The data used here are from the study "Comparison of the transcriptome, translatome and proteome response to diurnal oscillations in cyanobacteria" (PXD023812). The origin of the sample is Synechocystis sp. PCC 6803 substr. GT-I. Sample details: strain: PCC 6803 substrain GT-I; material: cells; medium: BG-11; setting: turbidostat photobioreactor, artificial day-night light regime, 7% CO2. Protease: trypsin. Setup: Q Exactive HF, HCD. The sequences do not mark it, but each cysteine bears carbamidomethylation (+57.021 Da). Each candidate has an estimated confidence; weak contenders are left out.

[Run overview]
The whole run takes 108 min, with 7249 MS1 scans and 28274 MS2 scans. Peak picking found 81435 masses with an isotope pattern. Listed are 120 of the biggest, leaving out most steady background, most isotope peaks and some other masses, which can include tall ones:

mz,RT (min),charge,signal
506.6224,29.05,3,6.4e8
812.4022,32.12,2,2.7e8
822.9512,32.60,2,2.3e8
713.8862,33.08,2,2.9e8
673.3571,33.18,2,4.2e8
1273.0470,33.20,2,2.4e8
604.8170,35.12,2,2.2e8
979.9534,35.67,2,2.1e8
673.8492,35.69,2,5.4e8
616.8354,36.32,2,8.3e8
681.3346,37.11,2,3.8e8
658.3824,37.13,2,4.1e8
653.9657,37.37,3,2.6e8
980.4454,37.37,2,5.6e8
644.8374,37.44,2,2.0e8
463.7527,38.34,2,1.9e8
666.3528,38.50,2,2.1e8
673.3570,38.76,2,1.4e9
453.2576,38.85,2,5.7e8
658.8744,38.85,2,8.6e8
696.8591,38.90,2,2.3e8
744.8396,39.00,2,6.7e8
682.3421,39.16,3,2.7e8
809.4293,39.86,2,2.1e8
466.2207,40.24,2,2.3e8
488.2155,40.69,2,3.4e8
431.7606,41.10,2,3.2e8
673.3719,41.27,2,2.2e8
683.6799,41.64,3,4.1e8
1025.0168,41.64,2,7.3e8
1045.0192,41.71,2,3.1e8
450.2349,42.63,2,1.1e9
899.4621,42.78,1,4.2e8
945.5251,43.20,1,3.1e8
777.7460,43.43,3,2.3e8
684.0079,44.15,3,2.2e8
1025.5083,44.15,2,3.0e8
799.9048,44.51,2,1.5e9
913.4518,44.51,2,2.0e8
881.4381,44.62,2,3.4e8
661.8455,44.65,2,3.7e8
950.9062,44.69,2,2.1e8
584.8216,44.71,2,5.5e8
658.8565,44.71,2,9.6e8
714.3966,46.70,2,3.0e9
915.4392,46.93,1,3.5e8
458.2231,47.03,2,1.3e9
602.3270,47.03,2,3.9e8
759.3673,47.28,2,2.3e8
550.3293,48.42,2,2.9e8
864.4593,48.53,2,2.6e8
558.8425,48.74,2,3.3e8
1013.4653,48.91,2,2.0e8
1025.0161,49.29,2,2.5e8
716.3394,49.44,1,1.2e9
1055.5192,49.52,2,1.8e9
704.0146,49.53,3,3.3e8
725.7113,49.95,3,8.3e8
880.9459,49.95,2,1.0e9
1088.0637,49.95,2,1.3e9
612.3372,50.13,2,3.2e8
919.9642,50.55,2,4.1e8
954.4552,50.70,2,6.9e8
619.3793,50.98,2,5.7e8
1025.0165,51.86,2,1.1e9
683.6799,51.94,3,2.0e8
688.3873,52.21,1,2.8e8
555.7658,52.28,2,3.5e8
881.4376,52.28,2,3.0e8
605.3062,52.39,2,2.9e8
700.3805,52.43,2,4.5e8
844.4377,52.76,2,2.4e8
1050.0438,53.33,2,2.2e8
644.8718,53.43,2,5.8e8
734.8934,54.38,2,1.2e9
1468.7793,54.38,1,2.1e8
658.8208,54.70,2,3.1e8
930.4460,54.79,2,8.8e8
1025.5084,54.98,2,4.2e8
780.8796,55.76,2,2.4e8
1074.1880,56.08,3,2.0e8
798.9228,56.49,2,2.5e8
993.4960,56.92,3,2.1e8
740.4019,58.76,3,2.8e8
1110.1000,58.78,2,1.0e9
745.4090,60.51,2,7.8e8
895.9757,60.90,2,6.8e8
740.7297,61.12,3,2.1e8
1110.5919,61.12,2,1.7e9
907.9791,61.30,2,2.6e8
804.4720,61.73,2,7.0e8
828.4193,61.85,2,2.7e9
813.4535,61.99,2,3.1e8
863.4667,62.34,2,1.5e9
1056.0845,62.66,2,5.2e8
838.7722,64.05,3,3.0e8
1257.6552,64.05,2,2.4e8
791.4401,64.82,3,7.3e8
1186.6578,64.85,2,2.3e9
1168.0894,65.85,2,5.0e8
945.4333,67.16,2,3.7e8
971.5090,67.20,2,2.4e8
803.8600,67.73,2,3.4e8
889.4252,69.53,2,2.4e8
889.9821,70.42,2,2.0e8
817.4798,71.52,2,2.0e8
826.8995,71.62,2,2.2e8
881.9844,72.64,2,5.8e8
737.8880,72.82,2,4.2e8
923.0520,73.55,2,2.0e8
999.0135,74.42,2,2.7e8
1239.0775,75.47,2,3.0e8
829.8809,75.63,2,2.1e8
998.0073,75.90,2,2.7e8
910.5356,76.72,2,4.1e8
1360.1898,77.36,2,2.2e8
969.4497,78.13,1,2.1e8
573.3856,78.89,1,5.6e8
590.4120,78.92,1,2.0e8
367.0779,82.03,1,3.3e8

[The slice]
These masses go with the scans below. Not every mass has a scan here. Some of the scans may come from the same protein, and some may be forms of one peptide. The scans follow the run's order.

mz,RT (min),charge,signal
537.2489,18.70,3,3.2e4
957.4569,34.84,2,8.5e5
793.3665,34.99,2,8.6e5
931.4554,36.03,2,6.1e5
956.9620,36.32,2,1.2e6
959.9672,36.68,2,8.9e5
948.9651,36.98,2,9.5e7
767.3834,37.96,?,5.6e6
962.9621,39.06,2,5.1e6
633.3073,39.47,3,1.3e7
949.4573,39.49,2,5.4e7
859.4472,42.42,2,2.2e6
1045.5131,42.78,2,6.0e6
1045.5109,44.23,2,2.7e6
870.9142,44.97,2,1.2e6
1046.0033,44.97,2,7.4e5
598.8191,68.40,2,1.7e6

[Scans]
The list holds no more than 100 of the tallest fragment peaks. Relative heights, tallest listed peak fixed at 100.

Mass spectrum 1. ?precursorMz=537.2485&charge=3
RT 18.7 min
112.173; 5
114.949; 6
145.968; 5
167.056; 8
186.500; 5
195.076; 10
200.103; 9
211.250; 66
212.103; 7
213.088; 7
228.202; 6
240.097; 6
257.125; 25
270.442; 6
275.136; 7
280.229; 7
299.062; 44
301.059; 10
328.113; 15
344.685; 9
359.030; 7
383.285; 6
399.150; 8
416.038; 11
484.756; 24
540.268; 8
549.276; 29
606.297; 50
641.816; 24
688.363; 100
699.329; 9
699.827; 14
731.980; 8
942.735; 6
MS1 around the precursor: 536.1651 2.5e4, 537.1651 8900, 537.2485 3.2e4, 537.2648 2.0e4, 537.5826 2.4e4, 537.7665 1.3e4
Annotated peaks: 195.076 b2-18, 213.088 b2, 328.113 b3, 399.150 b4, 484.756 y8^2, 540.268 y9-18^2, 549.276 y9^2, 606.297 y10^2, 641.816 y11^2, 699.329 y12^2, 699.827 y12^2+i
Candidates, best first:
1. [Gln->pyro-Glu]-QTDANENSAHDIRR (probable, 90%)
From: Phycobilisome 8.9 kDa linker polypeptide, phycocyanin-associated, rod (cpcD, P73202)

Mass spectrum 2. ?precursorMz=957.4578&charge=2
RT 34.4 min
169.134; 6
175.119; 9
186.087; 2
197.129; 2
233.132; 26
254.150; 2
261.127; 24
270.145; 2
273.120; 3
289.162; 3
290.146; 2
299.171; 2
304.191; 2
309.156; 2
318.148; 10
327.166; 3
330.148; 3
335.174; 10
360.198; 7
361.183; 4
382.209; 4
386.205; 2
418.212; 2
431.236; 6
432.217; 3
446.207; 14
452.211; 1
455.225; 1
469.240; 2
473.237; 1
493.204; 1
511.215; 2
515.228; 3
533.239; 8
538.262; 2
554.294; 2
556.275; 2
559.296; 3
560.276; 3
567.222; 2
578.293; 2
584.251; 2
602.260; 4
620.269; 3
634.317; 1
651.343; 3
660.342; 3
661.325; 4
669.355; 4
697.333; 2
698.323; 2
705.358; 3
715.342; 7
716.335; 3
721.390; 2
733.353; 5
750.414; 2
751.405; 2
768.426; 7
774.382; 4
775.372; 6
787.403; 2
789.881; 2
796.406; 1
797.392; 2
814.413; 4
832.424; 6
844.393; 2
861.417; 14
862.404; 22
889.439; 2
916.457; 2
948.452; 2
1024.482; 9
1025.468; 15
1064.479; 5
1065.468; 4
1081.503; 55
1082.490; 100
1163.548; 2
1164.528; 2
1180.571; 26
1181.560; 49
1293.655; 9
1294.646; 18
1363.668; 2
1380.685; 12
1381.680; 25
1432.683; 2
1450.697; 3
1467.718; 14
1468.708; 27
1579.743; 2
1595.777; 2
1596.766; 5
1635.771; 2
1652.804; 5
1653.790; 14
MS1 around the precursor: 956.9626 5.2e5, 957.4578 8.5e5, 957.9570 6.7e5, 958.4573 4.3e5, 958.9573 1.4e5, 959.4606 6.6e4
Annotated peaks: 175.119 y1, 186.087 int(GQ), 197.129 b2-64, 233.132 a2, 254.150 b3-64, 261.127 b2, 273.120 int(GQS), 289.162 y2, 299.171 int(LGQ), 318.148 b3, 360.198 y3, 382.209 b4-64, 386.205 int(LGQS), 418.212 a4, 431.236 y4, 446.207 b4, 469.240 b5-64, 515.228 b5-18, 533.239 b5, 556.275 b6-64, 559.296 y5, 602.260 b6-18, 620.269 b6, 660.342 y6, 669.355 b7-64, 705.358 a7, 715.342 b7-18, 716.335 b7-17, 733.353 b7, 768.426 b8-64, 775.372 y7, 789.881 y15-18^2, 814.413 b8-18, 832.424 b8, 844.393 y8-18, 862.404 y8, 889.439 b9, 948.452 precursor-18^2, 1025.468 y9, 1064.479 y10-18, 1065.468 y10-17, 1082.490 y10, 1163.548 y11-18, 1164.528 y11-17, 1181.560 y11, 1294.646 y12, 1363.668 y13-18, 1381.680 y13, 1450.697 y14-18, 1468.708 y14, 1579.743 y15-17, 1596.766 y15, 1635.771 y16-18, 1653.790 y16
Candidates, best first:
1. M[Oxidation]LGQSSLVGYSN[Deamidated]TQAANR (favoured, 75%)
2. M[Oxidation]LGQSSLVGYSNTQAAN[Deamidated]R (outside chance, 15%)
3. M[Oxidation]LGQSSLVGYSNTQ[Deamidated]AANR (outside chance, 5%)
Same sequence; the site is what is uncertain.
From: Phycobilisome 8.9 kDa linker polypeptide, phycocyanin-associated, rod (cpcD, P73202)

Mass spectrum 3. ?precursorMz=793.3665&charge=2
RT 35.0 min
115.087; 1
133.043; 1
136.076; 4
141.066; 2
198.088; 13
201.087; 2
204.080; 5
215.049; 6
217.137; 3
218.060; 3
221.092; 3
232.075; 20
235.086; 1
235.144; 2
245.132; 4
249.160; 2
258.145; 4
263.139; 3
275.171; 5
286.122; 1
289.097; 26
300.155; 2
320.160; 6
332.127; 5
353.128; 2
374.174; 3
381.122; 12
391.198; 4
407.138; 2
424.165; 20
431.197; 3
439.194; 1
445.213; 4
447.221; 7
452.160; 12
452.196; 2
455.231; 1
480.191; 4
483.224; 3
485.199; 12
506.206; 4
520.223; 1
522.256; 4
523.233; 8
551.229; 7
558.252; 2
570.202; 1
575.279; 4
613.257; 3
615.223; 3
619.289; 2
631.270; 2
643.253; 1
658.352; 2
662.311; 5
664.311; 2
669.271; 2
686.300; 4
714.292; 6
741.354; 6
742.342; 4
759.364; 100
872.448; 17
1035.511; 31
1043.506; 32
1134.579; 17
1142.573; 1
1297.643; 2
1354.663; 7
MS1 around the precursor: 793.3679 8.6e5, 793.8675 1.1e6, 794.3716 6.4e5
Annotated peaks: 133.043 Imm-C(cam), 136.076 Imm-Y, 204.080 a2, 218.060 int(CG), 221.092 int(GY), 232.075 b2, 235.144 int(YV-28), 258.145 y2-17, 263.139 int(YV), 275.171 y2, 289.097 b3, 320.160 int(GYV), 381.122 int(CGY), 424.165 a4, 447.221 y4, 452.160 b4, 480.191 int(CGYV), 483.224 int(GYVY), 485.199 int(PSQGD), 523.233 a5, 551.229 b5, 558.252 y5-17, 575.279 y5, 613.257 int(PSQGDQ), 662.311 y6, 686.300 a6, 714.292 b6, 741.354 y7-18, 742.342 y7-17, 759.364 y7, 872.448 y8, 1035.511 y9, 1134.579 y10, 1297.643 y11, 1354.663 y12
Candidates, best first:
1. ACGYVYIPSQGDQK (secure, 99%)
From: Rubredoxin (rub, P73068)
Apparently also in the isolation window: IMEAVPANQLCGQR/2 at m/z 793.89, with 245.132 b2, 374.174 b3, 445.213 b4, 1043.506 y9, 1142.573 y10

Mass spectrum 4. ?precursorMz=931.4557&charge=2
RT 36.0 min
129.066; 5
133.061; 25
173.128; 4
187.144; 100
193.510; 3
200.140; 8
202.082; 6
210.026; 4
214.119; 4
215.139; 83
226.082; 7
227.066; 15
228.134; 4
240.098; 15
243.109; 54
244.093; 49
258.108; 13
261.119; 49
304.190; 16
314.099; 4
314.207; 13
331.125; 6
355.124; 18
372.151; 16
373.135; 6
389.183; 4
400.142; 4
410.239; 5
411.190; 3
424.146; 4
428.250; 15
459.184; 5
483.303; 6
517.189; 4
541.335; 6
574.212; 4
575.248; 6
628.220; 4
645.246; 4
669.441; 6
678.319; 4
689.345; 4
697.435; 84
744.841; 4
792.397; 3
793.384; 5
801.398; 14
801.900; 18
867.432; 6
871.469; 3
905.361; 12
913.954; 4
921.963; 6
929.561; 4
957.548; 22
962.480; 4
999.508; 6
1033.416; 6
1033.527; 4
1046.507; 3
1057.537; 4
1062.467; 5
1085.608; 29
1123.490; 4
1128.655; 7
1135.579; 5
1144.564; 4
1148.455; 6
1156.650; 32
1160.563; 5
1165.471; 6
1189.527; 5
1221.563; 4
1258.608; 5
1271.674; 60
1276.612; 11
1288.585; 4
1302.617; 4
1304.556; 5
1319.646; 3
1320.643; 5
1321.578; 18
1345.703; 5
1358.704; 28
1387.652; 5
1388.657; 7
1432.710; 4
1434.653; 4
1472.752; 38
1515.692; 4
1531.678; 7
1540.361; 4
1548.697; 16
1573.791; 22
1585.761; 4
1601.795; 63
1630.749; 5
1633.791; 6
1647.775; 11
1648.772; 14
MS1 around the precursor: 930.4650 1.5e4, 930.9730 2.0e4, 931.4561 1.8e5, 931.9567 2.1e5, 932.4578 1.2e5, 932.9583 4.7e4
Annotated peaks: 133.061 y1, 187.144 a2, 200.140 int(NI-28), 202.082 int(SN), 214.119 int(VN), 215.139 b2, 228.134 int(NI), 240.098 int(EQ-18), 243.109 y2-18, 244.093 y2-17, 258.108 int(EQ), 261.119 y2, 314.207 b3, 331.125 int(SNE), 372.151 y3-18, 373.135 y3-17, 389.183 int(PYQ), 410.239 b4-18, 428.250 b4, 459.184 int(SNEQ), 483.303 int(VNIR), 541.335 b5, 574.212 y5-17, 575.248 int(PYQAD), 669.441 a6, 697.435 b6, 792.397 b14-18^2, 801.398 b14^2, 801.900 b14^2+i, 905.361 y8, 929.561 a8, 957.548 b8, 1085.608 b9, 1128.655 a10, 1148.455 y10-17, 1156.650 b10, 1165.471 y10, 1271.674 b11, 1304.556 y11-17, 1321.578 y11, 1358.704 b12, 1434.653 y12, 1472.752 b13, 1531.678 y13-17, 1548.697 y13, 1573.791 a14, 1601.795 b14, 1630.749 y14-17, 1647.775 y14, 1648.772 y14+i
Candidates, best first:
1. TIVNIRPYQADSNEQN (secure, 99%)
From: Phycobilisome 8.9 kDa linker polypeptide, phycocyanin-associated, rod (cpcD, P73202)

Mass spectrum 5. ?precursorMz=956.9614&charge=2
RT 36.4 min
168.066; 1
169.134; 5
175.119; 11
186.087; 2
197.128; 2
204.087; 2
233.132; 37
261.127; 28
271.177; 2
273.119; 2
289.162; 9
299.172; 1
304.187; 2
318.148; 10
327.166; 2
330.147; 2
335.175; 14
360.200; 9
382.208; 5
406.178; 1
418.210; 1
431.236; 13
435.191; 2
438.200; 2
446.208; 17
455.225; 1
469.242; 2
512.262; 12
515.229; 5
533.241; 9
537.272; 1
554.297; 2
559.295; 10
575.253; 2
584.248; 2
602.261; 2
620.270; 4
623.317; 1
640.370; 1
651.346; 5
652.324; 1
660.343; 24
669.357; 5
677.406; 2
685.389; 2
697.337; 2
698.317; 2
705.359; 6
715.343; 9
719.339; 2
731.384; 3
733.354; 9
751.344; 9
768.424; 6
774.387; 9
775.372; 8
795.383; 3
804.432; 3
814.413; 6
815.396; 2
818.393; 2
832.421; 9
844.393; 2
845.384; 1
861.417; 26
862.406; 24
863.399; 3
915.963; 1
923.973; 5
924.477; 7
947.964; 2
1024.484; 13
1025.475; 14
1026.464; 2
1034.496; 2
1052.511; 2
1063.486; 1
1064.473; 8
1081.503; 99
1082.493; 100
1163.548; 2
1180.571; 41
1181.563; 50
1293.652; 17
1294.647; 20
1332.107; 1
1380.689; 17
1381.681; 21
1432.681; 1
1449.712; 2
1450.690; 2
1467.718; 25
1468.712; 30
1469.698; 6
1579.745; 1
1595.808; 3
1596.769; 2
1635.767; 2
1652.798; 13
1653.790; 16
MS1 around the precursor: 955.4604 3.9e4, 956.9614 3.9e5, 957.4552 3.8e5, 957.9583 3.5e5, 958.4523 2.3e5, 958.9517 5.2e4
Annotated peaks: 175.119 y1, 186.087 int(GQ), 197.128 b2-64, 233.132 a2, 261.127 b2, 273.119 int(GQS), 289.162 y2, 299.172 int(LGQ), 318.148 b3, 360.200 y3, 382.208 b4-64, 418.210 a4, 431.236 y4, 446.208 b4, 469.242 b5-64, 515.229 b5-18, 533.241 b5, 559.295 y5, 602.261 b6-18, 620.270 b6, 660.343 y6, 669.357 b7-64, 705.359 a7, 715.343 b7-18, 733.354 b7, 768.424 b8-64, 774.387 y7, 804.432 a8, 814.413 b8-18, 815.396 b8-17, 818.393 y16-17^2, 832.421 b8, 844.393 y8-17, 861.417 y8, 947.964 precursor-18^2, 1024.484 y9, 1034.496 b10-18, 1052.511 b10, 1063.486 y10-18, 1064.473 y10-17, 1081.503 y10, 1163.548 y11-17, 1180.571 y11, 1293.652 y12, 1294.647 y12+i, 1380.689 y13, 1381.681 y13+i, 1449.712 y14-18, 1450.690 y14-17, 1467.718 y14, 1468.712 y14+i, 1635.767 y16-17, 1652.798 y16, 1653.790 y16+i
Candidates, best first:
1. M[Oxidation]LGQSSLVGYSNTQAANR (secure, 99%)
From: Phycobilisome 8.9 kDa linker polypeptide, phycocyanin-associated, rod (cpcD, P73202)

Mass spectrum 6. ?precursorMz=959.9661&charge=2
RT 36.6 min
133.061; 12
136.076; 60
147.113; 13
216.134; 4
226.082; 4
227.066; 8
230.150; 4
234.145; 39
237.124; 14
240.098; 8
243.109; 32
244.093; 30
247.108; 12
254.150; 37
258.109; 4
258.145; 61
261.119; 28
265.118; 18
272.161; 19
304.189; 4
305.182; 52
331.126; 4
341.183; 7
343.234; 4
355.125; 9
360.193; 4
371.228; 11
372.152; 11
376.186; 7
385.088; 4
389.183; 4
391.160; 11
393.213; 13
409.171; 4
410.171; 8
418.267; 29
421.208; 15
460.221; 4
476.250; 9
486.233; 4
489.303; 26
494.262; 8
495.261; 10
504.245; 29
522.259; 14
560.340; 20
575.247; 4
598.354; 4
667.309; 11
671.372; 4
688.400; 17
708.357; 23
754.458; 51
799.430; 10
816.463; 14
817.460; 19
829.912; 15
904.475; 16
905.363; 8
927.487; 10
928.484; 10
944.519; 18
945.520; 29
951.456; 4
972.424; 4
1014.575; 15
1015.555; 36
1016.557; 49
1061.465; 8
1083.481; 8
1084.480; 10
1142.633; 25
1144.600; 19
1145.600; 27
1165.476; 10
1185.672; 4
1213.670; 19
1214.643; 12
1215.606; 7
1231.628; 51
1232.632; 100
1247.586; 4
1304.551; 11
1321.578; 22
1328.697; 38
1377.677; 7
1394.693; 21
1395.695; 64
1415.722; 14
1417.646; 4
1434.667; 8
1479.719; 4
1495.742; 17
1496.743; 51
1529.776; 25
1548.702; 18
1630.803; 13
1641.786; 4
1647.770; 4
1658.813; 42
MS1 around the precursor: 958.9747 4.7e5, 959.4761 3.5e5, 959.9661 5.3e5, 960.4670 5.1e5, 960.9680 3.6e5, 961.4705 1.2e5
Relative to scan 4, the neutral mass is about 57.02 Da heavier. Recurring here: scan 4's y1, y2, y8, y10, y11, y12, y13 and y14. Shifted by that mass: scan 4's b2 to 272.161 (b3 here), b3 to 371.228 (b4 here), b5 to 598.354 (b6 here), b6 to 754.458 (b7 here), b8 to 1014.575 (b9 here).
Annotated peaks: 133.061 y1, 136.076 Imm-Y, 243.109 y2-18, 244.093 y2-17, 254.150 b3-18, 261.119 y2, 272.161 b3, 331.126 int(SNE), 343.234 a4, 371.228 b4, 372.152 y3-18, 389.183 int(PYQ), 460.221 int(PYQA), 575.247 int(PYQAD), 598.354 b6, 754.458 b7, 829.912 b15^2, 905.363 y8, 951.456 precursor-17^2, 1014.575 b9, 1142.633 b10, 1165.476 y10, 1185.672 a11, 1213.670 b11, 1304.551 y11-17, 1321.578 y11, 1328.697 b12, 1415.722 b13, 1417.646 y12-17, 1434.667 y12, 1529.776 b14, 1548.702 y13, 1641.786 b15-17, 1647.770 y14, 1658.813 b15
Candidates, best first:
1. GTIVNIRPYQADSNEQN (secure, 99%)
From: Phycobilisome 8.9 kDa linker polypeptide, phycocyanin-associated, rod (cpcD, P73202)

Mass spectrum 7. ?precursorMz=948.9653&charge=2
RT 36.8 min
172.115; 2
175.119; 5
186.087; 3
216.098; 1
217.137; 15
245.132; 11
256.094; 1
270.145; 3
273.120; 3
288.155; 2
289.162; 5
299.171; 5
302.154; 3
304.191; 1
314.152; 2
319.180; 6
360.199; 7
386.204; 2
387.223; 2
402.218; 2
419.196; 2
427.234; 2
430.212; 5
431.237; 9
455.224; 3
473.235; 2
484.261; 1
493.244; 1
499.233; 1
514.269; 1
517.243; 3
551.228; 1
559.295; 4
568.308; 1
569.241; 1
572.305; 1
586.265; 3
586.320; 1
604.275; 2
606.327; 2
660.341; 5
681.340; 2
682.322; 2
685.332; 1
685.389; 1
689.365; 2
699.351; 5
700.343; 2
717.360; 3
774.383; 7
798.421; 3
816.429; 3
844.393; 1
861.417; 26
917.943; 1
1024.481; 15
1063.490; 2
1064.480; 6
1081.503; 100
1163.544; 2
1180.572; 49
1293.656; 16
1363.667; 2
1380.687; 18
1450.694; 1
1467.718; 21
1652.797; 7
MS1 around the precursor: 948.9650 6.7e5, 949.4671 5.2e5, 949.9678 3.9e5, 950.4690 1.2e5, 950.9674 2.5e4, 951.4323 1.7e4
Compared with scan 5, this peptide measures about 15.99 Da lighter. Shared peaks include scan 5's y8, y9, y10, y11, y12, y13, y14 and y16. Moved by the same mass: scan 5's b2 to 245.132, b3 to 302.154, b4 to 430.212, b5 to 517.243, b6 to 604.275.
Annotated peaks: 175.119 y1, 186.087 int(GQ), 216.098 int(QS), 217.137 a2, 245.132 b2, 270.145 int(SSL-18), 273.120 int(GQS), 288.155 int(SSL), 289.162 y2, 299.171 int(LGQ), 302.154 b3, 360.199 y3, 386.204 int(LGQS), 387.223 int(SSLV), 402.218 a4, 430.212 b4, 431.237 y4, 499.233 b5-18, 517.243 b5, 559.295 y5, 586.265 b6-18, 604.275 b6, 660.341 y6, 689.365 a7, 699.351 b7-18, 717.360 b7, 774.383 y7, 798.421 b8-18, 816.429 b8, 844.393 y8-17, 861.417 y8, 1024.481 y9, 1063.490 y10-18, 1064.480 y10-17, 1081.503 y10, 1163.544 y11-17, 1180.572 y11, 1293.656 y12, 1363.667 y13-17, 1380.687 y13, 1450.694 y14-17, 1467.718 y14, 1652.797 y16
Candidates, best first:
1. MLGQSSLVGYSNTQAANR (secure, 99%)
From: Phycobilisome 8.9 kDa linker polypeptide, phycocyanin-associated, rod (cpcD, P73202)

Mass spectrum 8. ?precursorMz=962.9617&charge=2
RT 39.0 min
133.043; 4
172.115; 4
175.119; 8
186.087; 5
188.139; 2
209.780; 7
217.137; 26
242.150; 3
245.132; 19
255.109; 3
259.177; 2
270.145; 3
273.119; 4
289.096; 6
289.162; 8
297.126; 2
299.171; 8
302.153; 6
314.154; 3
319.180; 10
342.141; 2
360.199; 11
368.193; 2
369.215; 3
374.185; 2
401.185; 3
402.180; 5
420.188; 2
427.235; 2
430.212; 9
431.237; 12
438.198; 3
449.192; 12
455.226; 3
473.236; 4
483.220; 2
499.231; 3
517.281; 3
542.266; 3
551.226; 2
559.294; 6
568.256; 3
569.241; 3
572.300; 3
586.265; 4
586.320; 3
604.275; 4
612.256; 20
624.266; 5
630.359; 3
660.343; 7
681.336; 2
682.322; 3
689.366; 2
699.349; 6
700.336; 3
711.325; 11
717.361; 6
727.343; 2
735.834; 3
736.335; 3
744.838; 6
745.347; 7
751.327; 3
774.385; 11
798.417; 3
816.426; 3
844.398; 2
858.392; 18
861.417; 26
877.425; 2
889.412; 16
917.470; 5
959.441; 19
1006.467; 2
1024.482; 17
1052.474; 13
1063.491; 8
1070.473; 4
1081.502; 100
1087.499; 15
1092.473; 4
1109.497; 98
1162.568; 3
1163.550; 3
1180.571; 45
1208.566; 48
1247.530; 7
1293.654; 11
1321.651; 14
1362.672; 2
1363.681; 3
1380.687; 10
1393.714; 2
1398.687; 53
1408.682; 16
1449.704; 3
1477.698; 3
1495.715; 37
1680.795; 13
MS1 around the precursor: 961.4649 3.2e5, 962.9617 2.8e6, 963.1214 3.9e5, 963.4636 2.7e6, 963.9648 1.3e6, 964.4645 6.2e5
Against scan 7, the neutral mass is about 27.99 Da heavier. Shared peaks include scan 7's b8, y1, y2, y3, y4, y5, y6 and y7. Shifted by that mass: that scan's y8 to 889.412, y9 to 1052.474, y10 to 1109.497, y11 to 1208.566, y12 to 1321.651.
Annotated peaks: 175.119 y1, 186.087 int(GQ), 217.137 a2, 245.132 b2, 255.109 int(GQS-18), 273.119 int(GQS), 289.162 y2, 299.171 int(LGQ), 302.153 b3, 360.199 y3, 430.212 b4, 431.237 y4, 499.231 b5-18, 542.266 y5-17, 559.294 y5, 586.265 b6-18, 604.275 b6, 660.343 y6, 689.366 a7, 699.349 b7-18, 700.336 b7-17, 717.361 b7, 774.385 y7, 798.417 b8-18, 816.426 b8, 889.412 y8, 1052.474 y9, 1092.473 y10-17, 1109.497 y10, 1208.566 y11, 1321.651 y12, 1408.682 y13, 1477.698 y14-18, 1495.715 y14, 1680.795 y16
Candidates, best first:
1. MLGQSSLVGYS[Formyl]NTQAANR (uncertain, 60%)
From: Phycobilisome 8.9 kDa linker polypeptide, phycocyanin-associated, rod (cpcD, P73202), if the peptide is right

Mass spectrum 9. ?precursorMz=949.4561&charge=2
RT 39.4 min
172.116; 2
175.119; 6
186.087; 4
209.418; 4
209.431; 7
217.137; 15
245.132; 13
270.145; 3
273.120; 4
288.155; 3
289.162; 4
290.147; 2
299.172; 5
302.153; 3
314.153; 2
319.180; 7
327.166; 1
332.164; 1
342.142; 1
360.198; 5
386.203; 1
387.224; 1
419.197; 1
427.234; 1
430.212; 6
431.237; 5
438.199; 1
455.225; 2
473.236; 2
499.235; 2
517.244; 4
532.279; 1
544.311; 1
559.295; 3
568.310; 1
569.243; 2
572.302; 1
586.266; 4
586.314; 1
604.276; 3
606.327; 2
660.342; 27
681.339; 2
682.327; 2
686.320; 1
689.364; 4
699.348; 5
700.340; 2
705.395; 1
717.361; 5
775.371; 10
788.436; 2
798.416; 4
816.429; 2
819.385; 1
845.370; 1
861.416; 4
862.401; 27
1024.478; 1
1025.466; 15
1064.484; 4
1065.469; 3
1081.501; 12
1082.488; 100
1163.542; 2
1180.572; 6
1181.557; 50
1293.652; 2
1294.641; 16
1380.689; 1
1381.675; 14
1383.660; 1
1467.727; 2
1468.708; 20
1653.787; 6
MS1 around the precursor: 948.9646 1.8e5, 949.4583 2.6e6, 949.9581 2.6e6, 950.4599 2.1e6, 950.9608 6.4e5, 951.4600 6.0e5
Relative to scan 7, this peptide measures about 0.98 Da heavier. The peaks in common include that scan's b7, b8, y1, y2, y3, y4, y5 and y6. Shifted by that mass: that scan's y7 to 775.371, y8 to 862.401, y9 to 1025.466, y10 to 1082.488, y11 to 1181.557.
Annotated peaks: 175.119 y1, 186.087 int(GQ), 217.137 a2, 245.132 b2, 270.145 int(SSL-18), 273.120 int(GQS), 288.155 int(SSL), 289.162 y2, 299.172 int(LGQ), 302.153 b3, 360.198 y3, 386.203 int(LGQS), 387.224 int(SSLV), 430.212 b4, 431.237 y4, 499.235 b5-18, 517.244 b5, 559.295 y5, 586.266 b6-18, 604.276 b6, 660.342 y6, 689.364 a7, 699.348 b7-18, 700.340 b7-17, 717.361 b7, 775.371 y7, 788.436 a8, 798.416 b8-18, 816.429 b8, 845.370 y8-17, 862.401 y8, 1025.466 y9, 1064.484 y10-18, 1065.469 y10-17, 1082.488 y10, 1163.542 y11-18, 1181.557 y11, 1294.641 y12, 1381.675 y13, 1468.708 y14, 1653.787 y16
Candidates, best first:
1. MLGQSSLVGYSN[Deamidated]TQAANR (secure, 99%)
From: Phycobilisome 8.9 kDa linker polypeptide, phycocyanin-associated, rod (cpcD, P73202)

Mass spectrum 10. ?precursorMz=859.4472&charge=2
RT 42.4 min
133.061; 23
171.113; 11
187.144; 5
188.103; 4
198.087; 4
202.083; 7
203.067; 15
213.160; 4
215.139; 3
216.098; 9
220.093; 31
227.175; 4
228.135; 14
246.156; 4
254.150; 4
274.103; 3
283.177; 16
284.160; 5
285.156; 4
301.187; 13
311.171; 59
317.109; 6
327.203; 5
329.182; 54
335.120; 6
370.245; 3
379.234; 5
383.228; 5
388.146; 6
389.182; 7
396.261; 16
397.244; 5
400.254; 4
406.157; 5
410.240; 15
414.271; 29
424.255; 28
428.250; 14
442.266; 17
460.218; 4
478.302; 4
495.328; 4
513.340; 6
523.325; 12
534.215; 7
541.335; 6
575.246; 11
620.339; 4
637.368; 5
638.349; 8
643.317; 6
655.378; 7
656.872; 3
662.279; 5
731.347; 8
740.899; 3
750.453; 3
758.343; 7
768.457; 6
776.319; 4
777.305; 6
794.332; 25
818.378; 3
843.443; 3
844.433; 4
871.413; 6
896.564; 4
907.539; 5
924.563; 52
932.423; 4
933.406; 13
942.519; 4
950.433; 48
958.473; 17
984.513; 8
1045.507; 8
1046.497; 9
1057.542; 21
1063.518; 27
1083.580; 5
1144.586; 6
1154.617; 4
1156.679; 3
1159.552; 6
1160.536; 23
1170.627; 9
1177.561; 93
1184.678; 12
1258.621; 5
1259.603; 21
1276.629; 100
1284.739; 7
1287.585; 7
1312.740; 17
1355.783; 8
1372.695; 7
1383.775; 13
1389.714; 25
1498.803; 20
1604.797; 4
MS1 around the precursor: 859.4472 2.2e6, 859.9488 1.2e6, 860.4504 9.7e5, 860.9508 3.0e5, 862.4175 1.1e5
Annotated peaks: 133.061 y1, 171.113 b2, 187.144 int(TI-28), 198.087 int(GGT-18), 202.083 y2-18, 203.067 y2-17, 213.160 int(IV), 215.139 int(TI), 216.098 int(GGT), 220.093 y2, 228.135 b3, 274.103 int(ADS), 301.187 a4, 311.171 b4-18, 317.109 y3-18, 327.203 int(IVN), 329.182 b4, 335.120 y3, 388.146 y4-18, 389.182 int(PYQ), 406.157 y4, 414.271 a5, 424.255 b5-18, 428.250 int(TIVN), 442.266 b5, 460.218 int(PYQA), 513.340 a6, 523.325 b6-18, 534.215 y5, 541.335 b6, 575.246 int(PYQAD), 637.368 b7-18, 638.349 b7-17, 655.378 b7, 656.872 b12^2, 662.279 int(PYQADS), 740.899 b14-18^2, 750.453 b8-18, 768.457 b8, 776.319 y7-18, 777.305 y7-17, 794.332 y7, 896.564 a9, 907.539 b9-17, 924.563 b9, 932.423 y8-18, 933.406 y8-17, 950.433 y8, 1045.507 y9-18, 1046.497 y9-17, 1063.518 y9, 1156.679 a11, 1159.552 y10-18, 1160.536 y10-17, 1177.561 y10, 1184.678 b11, 1258.621 y11-18, 1259.603 y11-17, 1276.629 y11, 1284.739 a12, 1312.740 b12, 1355.783 a13, 1372.695 y12-17, 1383.775 b13, 1389.714 y12, 1498.803 b14, 1604.797 y15
Candidates, best first:
1. LGGTIVNIRPYQADSN (secure, 99%)
From: Phycobilisome 8.9 kDa linker polypeptide, phycocyanin-associated, rod (cpcD, P73202)

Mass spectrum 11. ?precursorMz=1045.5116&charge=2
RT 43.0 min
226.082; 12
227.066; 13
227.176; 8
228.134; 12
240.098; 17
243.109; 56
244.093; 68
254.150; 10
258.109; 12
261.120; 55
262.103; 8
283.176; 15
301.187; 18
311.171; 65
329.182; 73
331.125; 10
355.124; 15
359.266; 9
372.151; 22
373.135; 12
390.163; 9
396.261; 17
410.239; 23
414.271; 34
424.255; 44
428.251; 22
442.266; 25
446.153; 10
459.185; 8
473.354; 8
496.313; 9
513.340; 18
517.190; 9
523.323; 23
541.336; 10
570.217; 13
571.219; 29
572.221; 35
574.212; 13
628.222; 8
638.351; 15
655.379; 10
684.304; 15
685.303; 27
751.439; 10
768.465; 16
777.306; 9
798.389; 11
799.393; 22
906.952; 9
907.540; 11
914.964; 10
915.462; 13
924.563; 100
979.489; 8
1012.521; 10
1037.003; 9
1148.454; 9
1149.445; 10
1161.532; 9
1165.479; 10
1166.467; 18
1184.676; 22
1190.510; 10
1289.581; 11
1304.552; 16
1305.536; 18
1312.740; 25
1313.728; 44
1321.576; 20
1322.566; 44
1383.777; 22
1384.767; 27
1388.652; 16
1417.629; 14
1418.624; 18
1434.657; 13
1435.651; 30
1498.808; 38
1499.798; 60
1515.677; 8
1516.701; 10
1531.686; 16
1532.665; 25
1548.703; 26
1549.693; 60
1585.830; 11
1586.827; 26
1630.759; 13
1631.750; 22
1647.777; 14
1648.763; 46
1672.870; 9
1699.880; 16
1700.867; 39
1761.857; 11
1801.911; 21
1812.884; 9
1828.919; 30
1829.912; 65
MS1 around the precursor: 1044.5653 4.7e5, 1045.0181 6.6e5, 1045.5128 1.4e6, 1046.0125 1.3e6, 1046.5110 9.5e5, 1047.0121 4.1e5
Compared with scan 6, the neutral mass is about 171.09 Da heavier. Recurring here: that scan's y2. Moved by the same mass: scan 6's b10 to 1313.728 (b12 here), b11 to 1384.767 (b13 here), b12 to 1499.798 (b14 here), b13 to 1586.827 (b15 here), b14 to 1700.867 (b16 here).
Annotated peaks: 228.134 b3, 240.098 int(EQ-18), 243.109 y2-18, 244.093 y2-17, 258.109 int(EQ), 261.120 y2, 301.187 a4, 311.171 b4-18, 329.182 b4, 331.125 int(SNE), 372.151 y3-18, 373.135 y3-17, 390.163 y3, 414.271 a5, 424.255 b5-18, 428.251 int(TIVN), 442.266 b5, 446.153 int(DSNE), 459.185 int(SNEQ), 513.340 a6, 523.323 b6-18, 541.336 b6, 574.212 y5-17, 638.351 b7-17, 655.379 b7, 751.439 b8-17, 768.465 b8, 777.306 y7, 906.952 b17-17^2, 907.540 b9-17, 915.462 b17^2, 924.563 b9, 979.489 b18^2, 1037.003 precursor-17^2, 1148.454 y10-18, 1149.445 y10-17, 1166.467 y10, 1184.676 b11, 1304.552 y11-18, 1305.536 y11-17, 1313.728 b12, 1322.566 y11, 1384.767 b13, 1417.629 y12-18, 1418.624 y12-17, 1435.651 y12, 1499.798 b14, 1531.686 y13-18, 1532.665 y13-17, 1549.693 y13, 1586.827 b15, 1630.759 y14-18, 1631.750 y14-17, 1648.763 y14, 1672.870 a16, 1700.867 b16, 1761.857 y15, 1801.911 a17, 1812.884 b17-17, 1829.912 b17
Candidates, best first:
1. LGGTIVNIRPYQ[Deamidated]ADSNEQN (favoured, 80%)
2. LGGTIVNIRPYQADSN[Deamidated]EQN (outside chance, 15%)
Same sequence; the site is what is uncertain.
From: Phycobilisome 8.9 kDa linker polypeptide, phycocyanin-associated, rod (cpcD, P73202)

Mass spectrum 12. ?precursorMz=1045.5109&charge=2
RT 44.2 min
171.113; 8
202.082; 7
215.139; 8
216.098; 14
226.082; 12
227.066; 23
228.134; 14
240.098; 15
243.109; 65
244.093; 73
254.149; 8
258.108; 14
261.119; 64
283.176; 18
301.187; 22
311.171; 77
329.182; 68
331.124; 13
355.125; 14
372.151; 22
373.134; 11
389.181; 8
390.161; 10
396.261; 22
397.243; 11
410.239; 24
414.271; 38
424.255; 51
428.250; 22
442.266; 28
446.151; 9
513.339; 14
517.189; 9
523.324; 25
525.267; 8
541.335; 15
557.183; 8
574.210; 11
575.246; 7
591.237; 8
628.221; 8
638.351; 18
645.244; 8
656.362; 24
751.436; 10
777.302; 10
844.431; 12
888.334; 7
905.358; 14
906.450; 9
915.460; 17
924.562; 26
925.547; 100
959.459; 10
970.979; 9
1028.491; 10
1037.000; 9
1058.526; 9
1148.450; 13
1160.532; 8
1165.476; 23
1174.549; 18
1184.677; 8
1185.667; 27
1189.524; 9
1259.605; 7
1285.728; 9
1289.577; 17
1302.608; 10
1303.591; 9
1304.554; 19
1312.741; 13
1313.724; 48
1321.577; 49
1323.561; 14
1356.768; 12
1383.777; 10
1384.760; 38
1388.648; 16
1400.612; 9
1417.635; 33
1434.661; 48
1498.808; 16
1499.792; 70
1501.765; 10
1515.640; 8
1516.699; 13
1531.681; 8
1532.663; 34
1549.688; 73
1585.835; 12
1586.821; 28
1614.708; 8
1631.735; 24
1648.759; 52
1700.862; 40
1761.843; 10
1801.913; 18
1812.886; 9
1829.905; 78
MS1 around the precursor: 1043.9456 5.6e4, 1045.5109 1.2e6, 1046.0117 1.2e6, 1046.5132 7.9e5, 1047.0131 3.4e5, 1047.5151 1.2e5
Relative to scan 6, the neutral mass is about 171.09 Da heavier. The peaks in common include scan 6's y2, y8, y10, y11 and y12. Shifted by that mass: scan 6's b7 to 925.547 (b9 here), b9 to 1185.667 (b11 here), b10 to 1313.724 (b12 here), b11 to 1384.760 (b13 here), b12 to 1499.792 (b14 here).
Annotated peaks: 171.113 b2, 202.082 int(SN), 215.139 int(TI), 216.098 int(GGT), 228.134 b3, 240.098 int(EQ-18), 243.109 y2-18, 244.093 y2-17, 258.108 int(EQ), 261.119 y2, 301.187 a4, 311.171 b4-18, 329.182 b4, 331.124 int(SNE), 372.151 y3-18, 373.134 y3-17, 389.181 int(PYQ), 390.161 y3, 414.271 a5, 424.255 b5-18, 442.266 b5, 446.151 int(DSNE), 513.339 a6, 523.324 b6-18, 541.335 b6, 574.210 y5-17, 575.246 int(PYQAD), 591.237 y5, 638.351 b7-18, 656.362 b7, 751.436 b8-18, 777.302 y7, 888.334 y8-17, 905.358 y8, 906.450 b17-18^2, 915.460 b17^2, 925.547 b9, 970.979 b18-17^2, 1037.000 precursor-17^2, 1148.450 y10-17, 1165.476 y10, 1185.667 b11, 1285.728 a12, 1304.554 y11-17, 1313.724 b12, 1321.577 y11, 1356.768 a13, 1384.760 b13, 1417.635 y12-17, 1434.661 y12, 1499.792 b14, 1531.681 y13-18, 1532.663 y13-17, 1549.688 y13, 1586.821 b15, 1631.735 y14-17, 1648.759 y14, 1700.862 b16, 1761.843 y15, 1801.913 a17, 1812.886 b17-17, 1829.905 b17
Candidates, best first:
1. LGGTIVN[Deamidated]IRPYQADSNEQN (secure, 99%)
From: Phycobilisome 8.9 kDa linker polypeptide, phycocyanin-associated, rod (cpcD, P73202)

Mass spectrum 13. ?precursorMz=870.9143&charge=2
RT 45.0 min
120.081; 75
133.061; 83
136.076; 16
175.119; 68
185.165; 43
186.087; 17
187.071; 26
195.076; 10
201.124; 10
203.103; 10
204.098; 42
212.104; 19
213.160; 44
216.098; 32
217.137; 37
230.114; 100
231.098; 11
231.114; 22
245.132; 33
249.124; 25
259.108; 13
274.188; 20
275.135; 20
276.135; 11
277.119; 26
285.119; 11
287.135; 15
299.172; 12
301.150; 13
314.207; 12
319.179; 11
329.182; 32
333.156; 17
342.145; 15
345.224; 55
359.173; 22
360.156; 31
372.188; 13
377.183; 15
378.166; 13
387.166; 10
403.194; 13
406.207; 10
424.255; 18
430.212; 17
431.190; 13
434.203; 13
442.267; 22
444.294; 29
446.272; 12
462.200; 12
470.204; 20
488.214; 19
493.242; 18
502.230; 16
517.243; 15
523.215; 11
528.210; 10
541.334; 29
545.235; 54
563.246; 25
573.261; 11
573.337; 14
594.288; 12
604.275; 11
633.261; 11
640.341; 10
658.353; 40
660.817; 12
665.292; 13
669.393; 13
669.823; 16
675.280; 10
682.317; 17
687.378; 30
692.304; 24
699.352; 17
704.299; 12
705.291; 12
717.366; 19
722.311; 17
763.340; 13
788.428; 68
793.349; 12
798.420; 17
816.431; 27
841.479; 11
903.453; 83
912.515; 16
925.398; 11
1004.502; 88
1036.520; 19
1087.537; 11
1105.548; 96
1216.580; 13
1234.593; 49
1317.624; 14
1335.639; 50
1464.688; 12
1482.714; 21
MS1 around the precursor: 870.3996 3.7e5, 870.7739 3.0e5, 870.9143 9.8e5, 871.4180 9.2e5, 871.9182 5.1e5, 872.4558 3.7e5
Compared with scan 7, the neutral mass is about 156.10 Da lighter. The peaks in common include scan 7's b2, b4, b5, b6, b7 and b8. Shifted by that mass: that scan's y2 to 133.061 (y1 here), y3 to 204.098 (y2 here), y4 to 275.135 (y3 here), y5 to 403.194 (y4 here), y10 to 925.398 (y9 here).
Annotated peaks: 133.061 y1, 136.076 Imm-Y, 186.087 y2-18, 187.071 y2-17, 204.098 y2, 217.137 a2, 245.132 b2, 275.135 y3, 299.172 int(LGQ), 301.150 int(TQA), 372.188 int(TQAA), 403.194 y4, 430.212 b4, 431.190 int(SNTQ), 517.243 b5, 604.275 b6, 699.352 b7-18, 717.366 b7, 798.420 b8-18, 816.431 b8, 925.398 y9, 1036.520 b10
Candidates, best first:
1. MLGQSSLVGYSNTQAAN (secure, 99%)
From: Phycobilisome 8.9 kDa linker polypeptide, phycocyanin-associated, rod (cpcD, P73202)

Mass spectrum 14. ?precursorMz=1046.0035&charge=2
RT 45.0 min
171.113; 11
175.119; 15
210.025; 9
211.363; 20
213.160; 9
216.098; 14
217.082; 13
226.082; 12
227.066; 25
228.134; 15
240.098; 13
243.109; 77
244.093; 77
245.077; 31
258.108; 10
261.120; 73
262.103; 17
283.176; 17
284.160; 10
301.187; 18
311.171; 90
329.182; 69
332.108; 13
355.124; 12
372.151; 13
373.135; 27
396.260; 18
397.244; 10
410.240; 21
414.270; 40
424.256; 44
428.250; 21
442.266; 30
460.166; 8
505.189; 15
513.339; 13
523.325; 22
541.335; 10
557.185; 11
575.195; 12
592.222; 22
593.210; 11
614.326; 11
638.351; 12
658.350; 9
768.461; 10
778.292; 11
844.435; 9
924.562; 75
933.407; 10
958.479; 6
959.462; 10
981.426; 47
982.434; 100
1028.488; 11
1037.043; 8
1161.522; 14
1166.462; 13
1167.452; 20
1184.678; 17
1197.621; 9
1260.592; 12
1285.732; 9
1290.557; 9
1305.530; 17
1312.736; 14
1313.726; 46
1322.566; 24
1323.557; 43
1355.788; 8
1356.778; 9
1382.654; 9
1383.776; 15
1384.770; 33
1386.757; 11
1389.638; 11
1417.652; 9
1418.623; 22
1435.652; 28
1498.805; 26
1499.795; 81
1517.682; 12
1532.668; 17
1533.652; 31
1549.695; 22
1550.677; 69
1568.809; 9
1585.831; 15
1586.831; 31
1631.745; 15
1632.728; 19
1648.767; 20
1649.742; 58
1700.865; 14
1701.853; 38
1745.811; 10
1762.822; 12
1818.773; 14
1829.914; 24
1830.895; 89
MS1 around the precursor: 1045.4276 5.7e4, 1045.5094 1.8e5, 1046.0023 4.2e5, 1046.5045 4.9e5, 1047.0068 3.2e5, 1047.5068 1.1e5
Relative to scan 12, this peptide measures about 0.99 Da heavier. The peaks in common include that scan's b4, b5, b6, b12, b13, b14, b15 and y2. Shifted by that mass: scan 12's b16 to 1701.853, b17 to 1830.895, y5 to 592.222, y7 to 778.292, y13 to 1550.677.
Annotated peaks: 171.113 b2, 213.160 int(IV), 216.098 int(GGT), 217.082 int(N[Deamidated]E-28), 227.066 int(N[Deamidated]E-18), 228.134 b3, 240.098 int(EQ-18), 243.109 y2-18, 244.093 y2-17, 245.077 int(N[Deamidated]E), 258.108 int(EQ), 261.120 y2, 301.187 a4, 311.171 b4-18, 329.182 b4, 332.108 int(SN[Deamidated]E), 372.151 y3-18, 373.135 y3-17, 414.270 a5, 424.256 b5-18, 428.250 int(TIVN), 442.266 b5, 460.166 int(SN[Deamidated]EQ), 505.189 y4, 513.339 a6, 523.325 b6-18, 541.335 b6, 575.195 y5-17, 592.222 y5, 638.351 b7-17, 768.461 b8, 778.292 y7, 924.562 b9, 1167.452 y10, 1184.678 b11, 1285.732 a12, 1305.530 y11-18, 1313.726 b12, 1323.557 y11, 1384.770 b13, 1418.623 y12-18, 1499.795 b14, 1532.668 y13-18, 1533.652 y13-17, 1550.677 y13, 1568.809 b15-18, 1586.831 b15, 1631.745 y14-18, 1632.728 y14-17, 1649.742 y14, 1701.853 b16, 1745.811 y15-17, 1762.822 y15, 1830.895 b17
Candidates, best first:
1. LGGTIVNIRPYQ[Deamidated]ADSN[Deamidated]EQN (probable, 90%)
2. LGGTIVNIRPYQ[Deamidated]ADSNEQN[Deamidated] (outside chance, 5%)
Same sequence; the site is what is uncertain.
From: Phycobilisome 8.9 kDa linker polypeptide, phycocyanin-associated, rod (cpcD, P73202)

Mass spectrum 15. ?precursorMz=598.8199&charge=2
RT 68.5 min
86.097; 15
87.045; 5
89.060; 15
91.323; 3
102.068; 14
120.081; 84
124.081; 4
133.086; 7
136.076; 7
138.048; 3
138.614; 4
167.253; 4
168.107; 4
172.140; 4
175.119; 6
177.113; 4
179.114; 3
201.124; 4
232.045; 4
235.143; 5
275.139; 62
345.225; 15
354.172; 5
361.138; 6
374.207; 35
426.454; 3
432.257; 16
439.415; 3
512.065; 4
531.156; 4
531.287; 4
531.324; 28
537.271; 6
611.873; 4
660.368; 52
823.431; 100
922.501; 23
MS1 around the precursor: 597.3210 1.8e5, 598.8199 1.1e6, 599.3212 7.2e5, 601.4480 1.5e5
Annotated peaks: 86.097 Imm-L/I, 120.081 Imm-F, 136.076 Imm-Y, 175.119 y1, 275.139 b2, 345.225 y3, 374.207 b3, 432.257 y4, 531.324 y5, 537.271 b4, 660.368 y6, 823.431 y7, 922.501 y8
Candidates, best first:
1. [Formyl]-VFVYEVSGLR (probable, 85%)
From: Phycobilisome 8.9 kDa linker polypeptide, phycocyanin-associated, rod (cpcD, P73202)

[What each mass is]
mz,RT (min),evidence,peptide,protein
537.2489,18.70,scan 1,[Gln->pyro-Glu]-QTDANENSAHDIRR,cpcD
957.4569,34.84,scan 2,M[Oxidation]LGQSSLVGYSN[Deamidated]TQAANR (site uncertain),cpcD
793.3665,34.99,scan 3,ACGYVYIPSQGDQK,rub
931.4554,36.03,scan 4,TIVNIRPYQADSNEQN,cpcD
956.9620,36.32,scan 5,M[Oxidation]LGQSSLVGYSNTQAANR,cpcD
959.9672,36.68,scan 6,GTIVNIRPYQADSNEQN,cpcD
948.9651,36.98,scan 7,MLGQSSLVGYSNTQAANR,cpcD
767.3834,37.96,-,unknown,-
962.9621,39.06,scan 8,MLGQSSLVGYS[Formyl]NTQAANR (uncertain),"cpcD, if the peptide is right"
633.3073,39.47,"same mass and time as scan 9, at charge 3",MLGQSSLVGYSN[Deamidated]TQAANR,cpcD
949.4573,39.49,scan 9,MLGQSSLVGYSN[Deamidated]TQAANR,cpcD
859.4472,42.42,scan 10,LGGTIVNIRPYQADSN,cpcD
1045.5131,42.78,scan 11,LGGTIVNIRPYQ[Deamidated]ADSNEQN (site uncertain),cpcD
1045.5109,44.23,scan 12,LGGTIVN[Deamidated]IRPYQADSNEQN,cpcD
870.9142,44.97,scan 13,MLGQSSLVGYSNTQAAN,cpcD
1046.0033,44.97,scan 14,LGGTIVNIRPYQ[Deamidated]ADSN[Deamidated]EQN (site uncertain),cpcD
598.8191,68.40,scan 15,[Formyl]-VFVYEVSGLR,cpcD

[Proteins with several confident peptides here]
- Scans 1, 2, 4, 5, 6, 7, 9, 10, 11, 12, 13, 14 and 15: 8 peptides of Phycobilisome 8.9 kDa linker polypeptide, phycocyanin-associated, rod (cpcD, P73202). These scans cover residues 1-42 and 65-83 of its 83 residues. Scan 8 may belong here too.